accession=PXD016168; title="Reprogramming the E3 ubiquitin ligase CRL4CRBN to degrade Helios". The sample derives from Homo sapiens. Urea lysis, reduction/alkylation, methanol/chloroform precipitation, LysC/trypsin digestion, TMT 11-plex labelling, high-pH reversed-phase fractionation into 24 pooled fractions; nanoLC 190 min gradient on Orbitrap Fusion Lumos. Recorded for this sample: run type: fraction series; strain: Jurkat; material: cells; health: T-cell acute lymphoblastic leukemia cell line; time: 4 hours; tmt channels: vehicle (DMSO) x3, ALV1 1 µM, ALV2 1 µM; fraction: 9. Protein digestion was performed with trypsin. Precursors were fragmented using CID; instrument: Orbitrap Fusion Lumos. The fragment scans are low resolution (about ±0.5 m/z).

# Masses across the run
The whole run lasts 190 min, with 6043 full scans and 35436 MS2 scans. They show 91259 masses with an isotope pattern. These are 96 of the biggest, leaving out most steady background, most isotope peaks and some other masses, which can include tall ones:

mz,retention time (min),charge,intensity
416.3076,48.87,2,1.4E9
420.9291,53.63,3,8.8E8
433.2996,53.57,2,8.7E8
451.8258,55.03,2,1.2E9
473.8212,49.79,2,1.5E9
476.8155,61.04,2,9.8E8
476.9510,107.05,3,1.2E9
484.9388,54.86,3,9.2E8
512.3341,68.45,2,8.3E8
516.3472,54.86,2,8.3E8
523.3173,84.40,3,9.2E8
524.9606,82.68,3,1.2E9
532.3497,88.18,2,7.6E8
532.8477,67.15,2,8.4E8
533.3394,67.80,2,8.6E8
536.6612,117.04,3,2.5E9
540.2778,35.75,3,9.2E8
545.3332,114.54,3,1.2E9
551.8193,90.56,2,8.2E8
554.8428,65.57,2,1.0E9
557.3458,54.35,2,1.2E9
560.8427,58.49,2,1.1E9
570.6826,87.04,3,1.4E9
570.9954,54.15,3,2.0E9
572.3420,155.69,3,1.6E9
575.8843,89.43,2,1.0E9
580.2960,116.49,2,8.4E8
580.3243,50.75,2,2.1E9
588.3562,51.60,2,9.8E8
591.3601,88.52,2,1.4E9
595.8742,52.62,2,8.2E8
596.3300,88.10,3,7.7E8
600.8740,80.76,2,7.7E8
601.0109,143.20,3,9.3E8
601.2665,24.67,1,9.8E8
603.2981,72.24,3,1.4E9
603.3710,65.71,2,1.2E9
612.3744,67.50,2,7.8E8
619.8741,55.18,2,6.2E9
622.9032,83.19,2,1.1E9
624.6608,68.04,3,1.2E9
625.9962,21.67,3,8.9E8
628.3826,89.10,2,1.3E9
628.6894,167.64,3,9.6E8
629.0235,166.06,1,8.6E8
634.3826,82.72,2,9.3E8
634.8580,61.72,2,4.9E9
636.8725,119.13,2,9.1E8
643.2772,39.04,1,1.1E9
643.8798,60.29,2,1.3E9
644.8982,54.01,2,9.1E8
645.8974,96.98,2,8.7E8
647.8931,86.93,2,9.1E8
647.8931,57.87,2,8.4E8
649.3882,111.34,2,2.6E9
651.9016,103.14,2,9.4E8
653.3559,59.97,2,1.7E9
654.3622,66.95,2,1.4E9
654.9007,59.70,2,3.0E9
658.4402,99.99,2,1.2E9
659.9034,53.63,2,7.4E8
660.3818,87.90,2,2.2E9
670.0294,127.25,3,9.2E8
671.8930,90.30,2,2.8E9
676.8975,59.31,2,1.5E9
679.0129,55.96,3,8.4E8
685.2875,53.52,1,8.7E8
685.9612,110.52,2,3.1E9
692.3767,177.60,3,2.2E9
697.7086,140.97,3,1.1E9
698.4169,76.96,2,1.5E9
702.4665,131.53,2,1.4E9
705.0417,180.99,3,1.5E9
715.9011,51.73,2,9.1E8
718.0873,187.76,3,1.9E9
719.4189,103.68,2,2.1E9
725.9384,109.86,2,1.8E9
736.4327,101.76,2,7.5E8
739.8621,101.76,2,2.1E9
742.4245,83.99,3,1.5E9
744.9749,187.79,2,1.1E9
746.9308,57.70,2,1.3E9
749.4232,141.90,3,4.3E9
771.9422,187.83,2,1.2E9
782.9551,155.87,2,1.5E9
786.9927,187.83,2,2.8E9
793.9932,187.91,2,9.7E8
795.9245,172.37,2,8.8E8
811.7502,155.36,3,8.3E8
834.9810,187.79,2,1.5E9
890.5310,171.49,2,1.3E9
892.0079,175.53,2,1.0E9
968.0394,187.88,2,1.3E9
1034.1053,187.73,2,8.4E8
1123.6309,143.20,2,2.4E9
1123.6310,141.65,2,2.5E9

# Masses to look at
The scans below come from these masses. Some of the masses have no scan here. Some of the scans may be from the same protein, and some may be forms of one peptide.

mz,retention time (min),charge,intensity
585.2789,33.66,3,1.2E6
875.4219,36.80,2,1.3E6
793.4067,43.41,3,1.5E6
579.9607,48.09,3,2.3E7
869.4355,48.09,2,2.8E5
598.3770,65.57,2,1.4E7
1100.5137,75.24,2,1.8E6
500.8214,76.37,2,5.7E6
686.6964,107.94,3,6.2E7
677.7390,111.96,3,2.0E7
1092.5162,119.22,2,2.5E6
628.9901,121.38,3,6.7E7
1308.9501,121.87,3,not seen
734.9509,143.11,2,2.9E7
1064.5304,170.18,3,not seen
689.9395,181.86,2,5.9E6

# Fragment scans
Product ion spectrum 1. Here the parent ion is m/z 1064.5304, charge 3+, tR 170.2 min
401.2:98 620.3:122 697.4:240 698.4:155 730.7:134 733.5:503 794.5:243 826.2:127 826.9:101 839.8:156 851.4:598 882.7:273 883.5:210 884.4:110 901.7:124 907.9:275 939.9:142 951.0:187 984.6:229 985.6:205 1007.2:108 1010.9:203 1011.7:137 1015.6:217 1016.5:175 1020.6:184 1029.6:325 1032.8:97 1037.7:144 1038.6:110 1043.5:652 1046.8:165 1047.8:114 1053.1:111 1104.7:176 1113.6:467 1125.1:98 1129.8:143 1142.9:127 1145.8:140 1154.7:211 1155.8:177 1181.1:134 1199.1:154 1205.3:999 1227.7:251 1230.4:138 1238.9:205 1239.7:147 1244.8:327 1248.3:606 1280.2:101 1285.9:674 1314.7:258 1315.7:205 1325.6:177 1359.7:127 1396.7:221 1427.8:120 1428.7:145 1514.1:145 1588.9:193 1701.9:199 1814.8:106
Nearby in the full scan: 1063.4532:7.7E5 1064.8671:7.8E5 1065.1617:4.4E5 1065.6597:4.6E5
Interpreted peaks:
697.4: y4
984.6: y7 +TSV
1154.7: y9 +GI
1314.7: y10 +C[+57.0215]
1427.8: y11 +I
1104.7: b17^2+
1248.3: b20^2+ +TSV
1155.8: y9 isotope
1315.7: y10 isotope
Hits: {"[+229.1629]-ADQELM[+15.9949]TYSHDN[+0.9840]IIC[+57.0215]GITSVSFSK[+229.1629]": "35%", "[+229.1629]-ADQ[+0.9840]ELM[+15.9949]TYSHDNIIC[+57.0215]GITSVSFSK[+229.1629]": "20%"}
The site of the modification is ambiguous.
Protein: Guanine nucleotide-binding protein G(I)/G(S)/G(T) subunit beta-1 (GNB1, P62873), if the peptide is right

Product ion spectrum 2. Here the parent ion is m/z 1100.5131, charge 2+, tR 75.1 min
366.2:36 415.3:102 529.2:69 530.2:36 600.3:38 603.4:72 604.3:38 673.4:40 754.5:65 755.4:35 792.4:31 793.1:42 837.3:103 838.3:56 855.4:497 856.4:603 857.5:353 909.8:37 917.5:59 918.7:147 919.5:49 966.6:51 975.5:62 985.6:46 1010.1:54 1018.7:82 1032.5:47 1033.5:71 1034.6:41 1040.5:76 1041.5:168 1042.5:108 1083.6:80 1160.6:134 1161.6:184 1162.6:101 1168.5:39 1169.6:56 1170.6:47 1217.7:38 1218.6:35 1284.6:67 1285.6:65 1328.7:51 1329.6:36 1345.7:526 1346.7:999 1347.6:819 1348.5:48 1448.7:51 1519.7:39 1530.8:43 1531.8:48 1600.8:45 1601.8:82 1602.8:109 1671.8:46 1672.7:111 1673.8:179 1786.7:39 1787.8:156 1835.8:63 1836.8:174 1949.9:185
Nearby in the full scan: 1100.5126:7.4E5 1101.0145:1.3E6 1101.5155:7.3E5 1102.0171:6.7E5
Interpreted peaks:
366.2: y3 +LSM[+15.9949]
529.2: y4 +Y
600.3: y5 +A
855.4: y8 +PSA
1040.5: y10 +GQ
1168.5: y12 +GA
415.3: b2 +[+229.1629]-GQ
754.5: b6
917.5: b7 +Y
1032.5: b8 +D
1160.6: b10 +GA
1217.7: b11 +G
1345.7: b12 +Q
1600.8: b15 +PSA
1671.8: b16 +A
837.3: y8-H2O
1328.7: b12-NH3
755.4: b6 isotope
1218.6: b11 isotope
1329.6: b12-NH3 isotope
Hits: {"[+229.1629]-GQPGNAYDGAGQPSAAYLSM[+15.9949]": "99%"}
Protein: RNA-binding protein 14 (RBM14, Q96PK6)

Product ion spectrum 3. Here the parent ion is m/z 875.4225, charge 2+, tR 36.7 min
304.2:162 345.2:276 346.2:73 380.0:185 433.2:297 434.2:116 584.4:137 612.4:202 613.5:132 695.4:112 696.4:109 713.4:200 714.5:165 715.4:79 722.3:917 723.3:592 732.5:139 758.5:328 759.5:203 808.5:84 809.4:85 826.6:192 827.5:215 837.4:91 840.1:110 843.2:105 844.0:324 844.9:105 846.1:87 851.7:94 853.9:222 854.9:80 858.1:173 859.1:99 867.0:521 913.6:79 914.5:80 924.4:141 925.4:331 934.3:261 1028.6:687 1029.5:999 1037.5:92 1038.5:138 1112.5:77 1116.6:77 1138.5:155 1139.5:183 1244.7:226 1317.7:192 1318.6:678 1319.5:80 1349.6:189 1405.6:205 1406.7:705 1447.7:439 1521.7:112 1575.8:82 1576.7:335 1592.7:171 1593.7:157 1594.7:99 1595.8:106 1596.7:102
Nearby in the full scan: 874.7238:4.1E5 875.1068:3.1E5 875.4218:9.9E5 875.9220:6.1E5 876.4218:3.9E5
Interpreted peaks:
304.2: y2 +ER
433.2: y3 +E
722.3: y6 +SSD
837.4: y7 +D
924.4: y8 +S
1037.5: y9 +I
1138.5: y10 +T
1405.6: y13 +GPI
345.2: b1 +[+229.1629]-D
612.4: b4 +GPI
713.4: b5 +T
826.6: b6 +I
913.6: b7 +S
1028.6: b8 +D
1317.7: b11 +SSD
1575.8: b13 +EE
695.4: b5-H2O
808.5: b6-H2O
584.4: a4
434.2: y3 isotope
Hits: {"[+229.1629]-DGPITISDSSDEER": "99%"}
Protein: E3 ubiquitin-protein ligase RNF216 (RNF216, Q9NWF9)

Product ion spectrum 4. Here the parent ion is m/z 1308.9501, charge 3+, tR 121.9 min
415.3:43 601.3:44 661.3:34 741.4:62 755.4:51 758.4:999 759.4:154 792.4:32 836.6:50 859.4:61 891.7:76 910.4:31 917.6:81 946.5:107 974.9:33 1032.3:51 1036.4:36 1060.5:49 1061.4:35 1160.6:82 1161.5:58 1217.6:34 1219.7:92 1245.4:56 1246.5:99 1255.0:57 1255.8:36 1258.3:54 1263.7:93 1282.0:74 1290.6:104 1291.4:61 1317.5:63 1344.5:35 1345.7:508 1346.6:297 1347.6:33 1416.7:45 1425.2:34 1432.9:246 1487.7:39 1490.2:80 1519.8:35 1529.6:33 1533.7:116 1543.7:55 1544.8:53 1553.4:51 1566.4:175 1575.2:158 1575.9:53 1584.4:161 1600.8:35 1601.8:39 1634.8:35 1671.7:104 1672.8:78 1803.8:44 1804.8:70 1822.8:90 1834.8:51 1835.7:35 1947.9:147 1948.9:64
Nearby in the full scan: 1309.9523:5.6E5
Against scan 2, the neutral mass is about 1724.82 Da heavier. Recurring here: scan 2's b2, b10, b11, b12, b15 and b16.
Interpreted peaks:
661.3: y5
758.4: y6 +P
859.4: y7 +T
946.5: y8 +S
1246.5: y11 +NAN[+0.9840]
1317.5: y12 +A
1416.7: y13 +V
1487.7: y14 +A
1290.6: y25^2+
415.3: b2 +[+229.1629]-GQ
1160.6: b10
1217.6: b11 +G
1345.7: b12 +Q
1529.6: b14 +PS
1600.8: b15 +A
1671.7: b16 +A
1834.8: b17 +Y
1947.9: b18 +L
1219.7: b23^2+
1432.9: b28^2+
1490.2: b29^2+ +N[+0.9840]
1533.7: b30^2+ +S
1584.4: b31^2+ +T
741.4: y6-NH3
1575.2: b31-H2O^2+
759.4: y6 isotope
1161.5: b10 isotope
1346.6: b12 isotope
1601.8: b15 isotope
1835.7: b17 isotope
1948.9: b18 isotope
Hits: {"[+229.1629]-GQPGNAYDGAGQPSAAYLSMSQGAVANAN[+0.9840]STPPPYER": "65%", "[+229.1629]-GQPGNAYDGAGQPSAAYLSMSQGAVAN[+0.9840]ANSTPPPYER": "30%"}
The site of the modification is ambiguous.
Protein: RNA-binding protein 14 (RBM14, Q96PK6)

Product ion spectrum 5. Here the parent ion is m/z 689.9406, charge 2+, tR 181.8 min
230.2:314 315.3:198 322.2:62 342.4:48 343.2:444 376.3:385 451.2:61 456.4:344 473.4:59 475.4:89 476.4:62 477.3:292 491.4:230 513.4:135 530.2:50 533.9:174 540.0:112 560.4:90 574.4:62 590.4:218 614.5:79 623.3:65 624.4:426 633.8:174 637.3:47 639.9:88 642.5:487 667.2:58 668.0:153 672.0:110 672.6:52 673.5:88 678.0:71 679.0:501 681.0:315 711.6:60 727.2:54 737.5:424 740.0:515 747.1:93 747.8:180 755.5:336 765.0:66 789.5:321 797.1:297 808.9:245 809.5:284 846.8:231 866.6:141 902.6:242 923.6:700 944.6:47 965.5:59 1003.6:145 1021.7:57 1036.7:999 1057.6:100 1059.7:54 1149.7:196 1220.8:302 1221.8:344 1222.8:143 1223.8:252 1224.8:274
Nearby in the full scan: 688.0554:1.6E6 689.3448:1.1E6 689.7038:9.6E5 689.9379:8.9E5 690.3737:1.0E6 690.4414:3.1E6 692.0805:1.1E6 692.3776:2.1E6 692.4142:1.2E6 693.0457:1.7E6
Interpreted peaks:
376.3: y1 +K[+229.1629]
624.4: y3 +TM[+15.9949]
737.5: y4 +L
923.6: y6 +VS
1036.7: y7 +L
343.2: b1 +[+229.1629]-I
456.4: b2 +L
642.5: b4 +VS
755.5: b5 +L
1003.6: b7 +TM[+15.9949]
315.3: a1
614.5: a4
681.0: precursor-H2O^2+
Hits: {"[+229.1629]-ILVSLTM[+15.9949]K[+229.1629]": "45%"}
Protein: Serine-protein kinase ATM (ATM, Q13315), if the peptide is right

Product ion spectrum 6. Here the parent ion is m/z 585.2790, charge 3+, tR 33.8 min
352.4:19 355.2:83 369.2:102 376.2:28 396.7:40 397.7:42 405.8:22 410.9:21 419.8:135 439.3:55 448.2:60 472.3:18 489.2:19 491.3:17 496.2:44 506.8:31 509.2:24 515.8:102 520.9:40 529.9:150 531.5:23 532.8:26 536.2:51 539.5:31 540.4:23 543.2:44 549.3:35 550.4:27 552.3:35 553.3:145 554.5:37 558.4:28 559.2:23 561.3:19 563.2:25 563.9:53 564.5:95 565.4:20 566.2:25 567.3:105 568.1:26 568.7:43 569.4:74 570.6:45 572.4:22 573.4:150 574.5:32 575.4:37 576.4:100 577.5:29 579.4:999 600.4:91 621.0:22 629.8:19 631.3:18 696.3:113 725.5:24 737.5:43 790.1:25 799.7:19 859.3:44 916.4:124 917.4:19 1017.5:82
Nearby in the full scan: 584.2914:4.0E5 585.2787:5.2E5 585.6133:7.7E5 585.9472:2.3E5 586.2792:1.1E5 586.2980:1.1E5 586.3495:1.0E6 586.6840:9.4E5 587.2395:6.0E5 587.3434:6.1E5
Interpreted peaks:
496.2: y3 +C[+57.0215]C[+57.0215]R[+0.9840]
696.3: y5 +LS
859.3: y6 +Y
916.4: y7 +G
1017.5: y8 +T
509.2: y8^2+
472.3: b2 +[+229.1629]-EL
600.4: b4 +AG
737.5: b5 +H
369.2: b5^2+
419.8: b6^2+ +T
529.9: b8^2+ +GY
790.1: b12^2+
566.2: y4-NH3
579.4: precursor-H2O^3+
917.4: y7 isotope
Hits: {"[+229.1629]-ELAGHTGYLSC[+57.0215]C[+57.0215]R[+0.9840]": "85%"}
Protein: Guanine nucleotide-binding protein G(I)/G(S)/G(T) subunit beta-1 (GNB1, P62873)

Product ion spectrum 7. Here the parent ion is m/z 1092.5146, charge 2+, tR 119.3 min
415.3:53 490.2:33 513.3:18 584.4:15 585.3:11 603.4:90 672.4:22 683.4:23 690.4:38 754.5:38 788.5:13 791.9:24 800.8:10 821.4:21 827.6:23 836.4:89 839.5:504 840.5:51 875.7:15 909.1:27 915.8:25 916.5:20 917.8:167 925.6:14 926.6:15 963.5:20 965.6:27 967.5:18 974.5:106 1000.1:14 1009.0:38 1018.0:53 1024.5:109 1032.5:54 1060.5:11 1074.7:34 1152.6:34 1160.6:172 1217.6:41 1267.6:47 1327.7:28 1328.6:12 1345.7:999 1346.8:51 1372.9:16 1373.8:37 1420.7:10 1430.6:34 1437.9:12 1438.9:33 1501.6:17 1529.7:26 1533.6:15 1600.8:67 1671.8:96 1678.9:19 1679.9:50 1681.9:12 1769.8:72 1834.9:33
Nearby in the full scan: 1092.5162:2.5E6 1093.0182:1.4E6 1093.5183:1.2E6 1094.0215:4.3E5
Against scan 2, the neutral mass is about 16.00 Da lighter. The peaks in common include that scan's b2, b6, b8, b10, b11, b12, b15 and b16. Shifted by that mass: scan 2's y4 to 513.3, y5 to 584.4, y8 to 839.5, y10 to 1024.5, y12 to 1152.6.
Interpreted peaks:
513.3: y4
584.4: y5 +A
839.5: y8 +PSA
967.5: y9 +Q
1024.5: y10 +G
1152.6: y12 +GA
1267.6: y13 +D
1430.6: y14 +Y
1769.8: y18
415.3: b2 +[+229.1629]-GQ
683.4: b5 +PGN
754.5: b6 +A
1032.5: b8 +YD
1160.6: b10 +GA
1217.6: b11 +G
1345.7: b12 +Q
1529.7: b14 +PS
1600.8: b15 +A
1671.8: b16 +A
1834.9: b17 +Y
821.4: y8-H2O
1327.7: b12-H2O
840.5: y8 isotope
1346.8: b12 isotope
Hits: {"[+229.1629]-GQPGNAYDGAGQPSAAYLSM": "99%"}
Protein: RNA-binding protein 14 (RBM14, Q96PK6)

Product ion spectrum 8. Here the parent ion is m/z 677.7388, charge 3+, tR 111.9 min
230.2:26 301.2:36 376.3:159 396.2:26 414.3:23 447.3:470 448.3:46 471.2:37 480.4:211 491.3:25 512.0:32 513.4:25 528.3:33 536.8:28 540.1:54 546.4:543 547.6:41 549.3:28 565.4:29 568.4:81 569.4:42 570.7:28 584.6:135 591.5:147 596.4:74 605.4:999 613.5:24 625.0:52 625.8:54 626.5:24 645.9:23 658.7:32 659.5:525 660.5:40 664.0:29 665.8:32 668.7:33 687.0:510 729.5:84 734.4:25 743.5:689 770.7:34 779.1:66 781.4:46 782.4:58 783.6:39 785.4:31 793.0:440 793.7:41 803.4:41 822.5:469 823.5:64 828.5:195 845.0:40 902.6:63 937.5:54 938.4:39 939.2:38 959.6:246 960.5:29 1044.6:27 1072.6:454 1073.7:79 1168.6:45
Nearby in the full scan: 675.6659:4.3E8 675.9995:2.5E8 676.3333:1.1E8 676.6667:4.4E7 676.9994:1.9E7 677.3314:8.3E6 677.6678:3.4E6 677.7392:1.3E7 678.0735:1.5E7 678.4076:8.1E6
Interpreted peaks:
376.3: y1 +K[+229.1629]
447.3: y2 +A
546.4: y3 +V
659.5: y4 +L
822.5: y5 +Y
565.4: y8^2+ +GIH
845.0: y14^2+
803.4: b6
902.6: b7 +V
605.4: b10^2+ +GIH
687.0: b11^2+ +Y
743.5: b12^2+ +L
793.0: b13^2+ +V
828.5: b14^2+ +A
785.4: b6-H2O
480.4: b8^2+ or y6^2+
959.6: y6 or b8
1072.6: y7 or b9
448.3: y2 isotope
660.5: y4 isotope
823.5: y5 isotope
Hits: {"[+229.1629]-IGQTSSVGIHYLVAK[+229.1629]": "99%"}
Protein: SWI/SNF-related matrix-associated actin-dependent regulator of chromatin subfamily A-like protein 1 (SMARCAL1, Q9NZC9)

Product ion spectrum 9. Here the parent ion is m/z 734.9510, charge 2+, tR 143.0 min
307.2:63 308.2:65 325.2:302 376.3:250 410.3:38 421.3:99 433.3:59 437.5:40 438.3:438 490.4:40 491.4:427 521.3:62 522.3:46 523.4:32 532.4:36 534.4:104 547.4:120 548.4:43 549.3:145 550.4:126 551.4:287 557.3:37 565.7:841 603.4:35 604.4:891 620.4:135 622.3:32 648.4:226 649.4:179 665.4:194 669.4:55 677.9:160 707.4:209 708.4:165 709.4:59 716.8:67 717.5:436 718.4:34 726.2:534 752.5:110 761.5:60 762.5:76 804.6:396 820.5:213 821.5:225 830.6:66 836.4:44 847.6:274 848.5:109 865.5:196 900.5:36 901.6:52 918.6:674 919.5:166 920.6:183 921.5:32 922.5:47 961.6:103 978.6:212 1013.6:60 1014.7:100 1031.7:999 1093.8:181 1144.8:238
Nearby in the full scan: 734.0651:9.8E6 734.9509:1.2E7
Interpreted peaks:
376.3: y1 +K[+229.1629]
491.4: y2 +D
604.4: y3 +I
717.5: y4 +I
804.6: y5 +S
918.6: y6 +N
1031.7: y7 +I
1144.8: y8 +I
677.9: y10^2+ +PL
325.2: b3 +NPL
438.3: b4 +I
551.4: b5 +I
665.4: b6 +N
752.5: b7 +S
865.5: b8 +I
978.6: b9 +I
1093.8: b10 +D
900.5: y6-H2O
901.6: y6-NH3
1013.6: y7-H2O
1014.7: y7-NH3
620.4: y9-H2O^2+
307.2: b3-H2O
308.2: b3-NH3
421.3: b4-NH3
534.4: b5-NH3
648.4: b6-NH3
847.6: b8-H2O
961.6: b9-NH3
410.3: a4
726.2: precursor-H2O^2+
718.4: y4 isotope
919.5: y6 isotope
Hits: {"NPLIINSIIDK[+229.1629]": "99%"}
Protein: Dimethyladenosine transferase (DIMT1, Q9UNQ2)

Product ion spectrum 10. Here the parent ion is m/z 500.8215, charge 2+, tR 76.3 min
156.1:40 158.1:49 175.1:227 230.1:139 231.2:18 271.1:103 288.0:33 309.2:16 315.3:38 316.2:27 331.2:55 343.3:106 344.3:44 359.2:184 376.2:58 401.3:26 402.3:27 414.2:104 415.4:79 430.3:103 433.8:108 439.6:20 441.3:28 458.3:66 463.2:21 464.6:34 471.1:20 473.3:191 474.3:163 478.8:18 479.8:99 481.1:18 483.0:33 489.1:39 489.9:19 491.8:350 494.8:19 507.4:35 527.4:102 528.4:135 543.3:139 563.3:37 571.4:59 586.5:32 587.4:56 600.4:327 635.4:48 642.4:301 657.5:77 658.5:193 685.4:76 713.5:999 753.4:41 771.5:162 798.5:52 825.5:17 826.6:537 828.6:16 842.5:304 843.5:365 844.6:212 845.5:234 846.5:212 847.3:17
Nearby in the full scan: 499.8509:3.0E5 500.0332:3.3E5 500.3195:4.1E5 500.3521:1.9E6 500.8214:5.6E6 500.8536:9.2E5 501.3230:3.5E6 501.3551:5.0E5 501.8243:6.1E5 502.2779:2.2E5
Interpreted peaks:
175.1: y1 +R
401.3: y3 +LL
458.3: y4 +G
230.1: y4^2+
571.4: y5 +L
642.4: y6 +A
359.2: b1 +[+229.1629]-E
430.3: b2 +A
543.3: b3 +L
600.4: b4 +G
713.5: b5 +L
826.6: b6 +L
158.1: y1-NH3
271.1: y2-NH3
441.3: y4-NH3
331.2: a1
402.3: a2
491.8: precursor-H2O^2+
Hits: {"[+229.1629]-EALGLLR": "98%"}
Protein: Zinc finger protein 444 (ZNF444, Q8N0Y2)

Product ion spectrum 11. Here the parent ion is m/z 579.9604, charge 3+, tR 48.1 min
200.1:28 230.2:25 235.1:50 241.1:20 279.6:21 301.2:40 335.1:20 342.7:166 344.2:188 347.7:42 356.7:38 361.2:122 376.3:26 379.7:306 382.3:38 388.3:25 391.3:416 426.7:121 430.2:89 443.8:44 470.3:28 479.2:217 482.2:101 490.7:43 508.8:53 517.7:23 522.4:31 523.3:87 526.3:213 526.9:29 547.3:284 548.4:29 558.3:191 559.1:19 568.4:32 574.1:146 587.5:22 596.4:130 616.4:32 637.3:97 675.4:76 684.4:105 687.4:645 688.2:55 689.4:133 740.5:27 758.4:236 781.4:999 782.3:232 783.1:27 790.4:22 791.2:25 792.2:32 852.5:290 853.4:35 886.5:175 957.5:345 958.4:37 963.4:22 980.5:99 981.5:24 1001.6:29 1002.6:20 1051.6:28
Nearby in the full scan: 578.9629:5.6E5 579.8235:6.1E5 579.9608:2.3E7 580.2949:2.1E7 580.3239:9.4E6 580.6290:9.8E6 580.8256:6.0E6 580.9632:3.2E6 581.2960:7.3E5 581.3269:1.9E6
Interpreted peaks:
361.2: y2 +WR
547.3: y3 +W
684.4: y4 +H
342.7: y4^2+
781.4: y5 +P
391.3: y5^2+
852.5: y6 +A
426.7: y6^2+
980.5: y7 +Q
490.7: y7^2+
1051.6: y8 +A
526.3: y8^2+
301.2: b1 +[+229.1629]-A
430.2: b2 +E
558.3: b3 +Q
687.4: b4 +E
758.4: b5 +A
379.7: b5^2+
886.5: b6 +Q
443.8: b6^2+
957.5: b7 +A
479.2: b7^2+
596.4: b9^2+ +PH
689.4: b10^2+ +W
963.4: y7-NH3
740.5: b5-H2O
470.3: b7-H2O^2+
344.2: y2-NH3 or b4^2+
574.1: precursor-H2O^3+
548.4: y3 isotope
688.2: b4 isotope
853.4: y6 isotope
958.4: b7 isotope
981.5: y7 isotope
Hits: {"[+229.1629]-AEQEAQAPHWWR": "99%"}
Protein: Large ribosomal subunit protein mL38 (MRPL38, Q96DV4)

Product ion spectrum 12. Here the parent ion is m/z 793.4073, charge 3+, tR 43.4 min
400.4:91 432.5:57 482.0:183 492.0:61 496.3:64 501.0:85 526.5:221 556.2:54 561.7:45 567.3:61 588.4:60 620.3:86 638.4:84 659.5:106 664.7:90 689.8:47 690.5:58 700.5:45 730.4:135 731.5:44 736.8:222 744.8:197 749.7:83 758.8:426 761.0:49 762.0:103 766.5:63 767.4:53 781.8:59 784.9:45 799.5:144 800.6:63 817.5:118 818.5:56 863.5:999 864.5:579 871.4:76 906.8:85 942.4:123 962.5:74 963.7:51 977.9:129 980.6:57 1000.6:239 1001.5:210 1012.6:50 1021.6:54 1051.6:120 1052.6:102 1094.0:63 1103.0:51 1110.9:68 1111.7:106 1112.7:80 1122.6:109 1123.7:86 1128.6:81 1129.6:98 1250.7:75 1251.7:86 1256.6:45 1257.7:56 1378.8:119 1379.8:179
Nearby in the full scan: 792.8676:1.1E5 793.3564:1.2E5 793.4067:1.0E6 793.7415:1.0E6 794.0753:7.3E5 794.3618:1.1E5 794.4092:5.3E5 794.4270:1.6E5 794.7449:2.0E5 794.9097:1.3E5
Interpreted peaks:
496.3: y4
567.3: y5 +A
638.4: y6 +A
766.5: y7 +Q
863.5: y8 +P
1000.6: y9 +H
501.0: y9^2+
1128.6: y10 +Q
1256.6: y11 +Q
588.4: b4
659.5: b5 +A
730.4: b6 +A
817.5: b7 +S
980.6: b8 +Y
1051.6: b9 +A
526.5: b9^2+
1122.6: b10 +A
1250.7: b11 +Q
1378.8: b12 +Q
758.8: b13^2+ +H
906.8: b16^2+ +PQA
942.4: b17^2+ +A
977.9: b18^2+ +A
799.5: b7-H2O
962.5: b8-H2O
664.7: y12^2+ or y19^3+
731.5: b6 isotope
800.6: b7-H2O isotope
818.5: b7 isotope
864.5: y8 isotope
963.7: b8-H2O isotope
1123.7: b10 isotope
Hits: {"[+229.1629]-SASLAASYAAQQHPQAAASYR": "99%"}
Protein: RNA-binding protein 14 (RBM14, Q96PK6)

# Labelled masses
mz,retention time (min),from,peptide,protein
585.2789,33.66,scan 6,[+229.1629]-ELAGHTGYLSC[+57.0215]C[+57.0215]R[+0.9840],GNB1
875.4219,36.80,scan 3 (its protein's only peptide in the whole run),[+229.1629]-DGPITISDSSDEER,RNF216 (rests on one peptide)
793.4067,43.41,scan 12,[+229.1629]-SASLAASYAAQQHPQAAASYR,RBM14
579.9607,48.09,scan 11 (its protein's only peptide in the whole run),[+229.1629]-AEQEAQAPHWWR,MRPL38 (rests on one peptide)
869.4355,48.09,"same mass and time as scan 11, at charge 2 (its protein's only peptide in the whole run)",[+229.1629]-AEQEAQAPHWWR,MRPL38 (rests on one peptide)
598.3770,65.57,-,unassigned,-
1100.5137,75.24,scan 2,[+229.1629]-GQPGNAYDGAGQPSAAYLSM[+15.9949],RBM14
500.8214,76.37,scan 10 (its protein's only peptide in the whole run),[+229.1629]-EALGLLR,ZNF444 (rests on one peptide)
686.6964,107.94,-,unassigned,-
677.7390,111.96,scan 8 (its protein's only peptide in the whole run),[+229.1629]-IGQTSSVGIHYLVAK[+229.1629],SMARCAL1 (rests on one peptide)
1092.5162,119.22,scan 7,[+229.1629]-GQPGNAYDGAGQPSAAYLSM,RBM14
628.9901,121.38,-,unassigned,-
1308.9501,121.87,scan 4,[+229.1629]-GQPGNAYDGAGQPSAAYLSMSQGAVANAN[+0.9840]STPPPYER (site uncertain),RBM14
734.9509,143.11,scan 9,NPLIINSIIDK[+229.1629],DIMT1
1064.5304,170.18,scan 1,[+229.1629]-ADQELM[+15.9949]TYSHDN[+0.9840]IIC[+57.0215]GITSVSFSK[+229.1629] (only a guess),"GNB1, if the peptide is right"
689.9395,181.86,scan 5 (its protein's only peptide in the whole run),[+229.1629]-ILVSLTM[+15.9949]K[+229.1629] (only a guess),"ATM, if the peptide is right (rests on one peptide)"

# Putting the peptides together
- Scans 2, 4, 7 and 12: 3 peptides of RNA-binding protein 14 (RBM14, Q96PK6). These scans cover residues 521-578 of its 669 residues.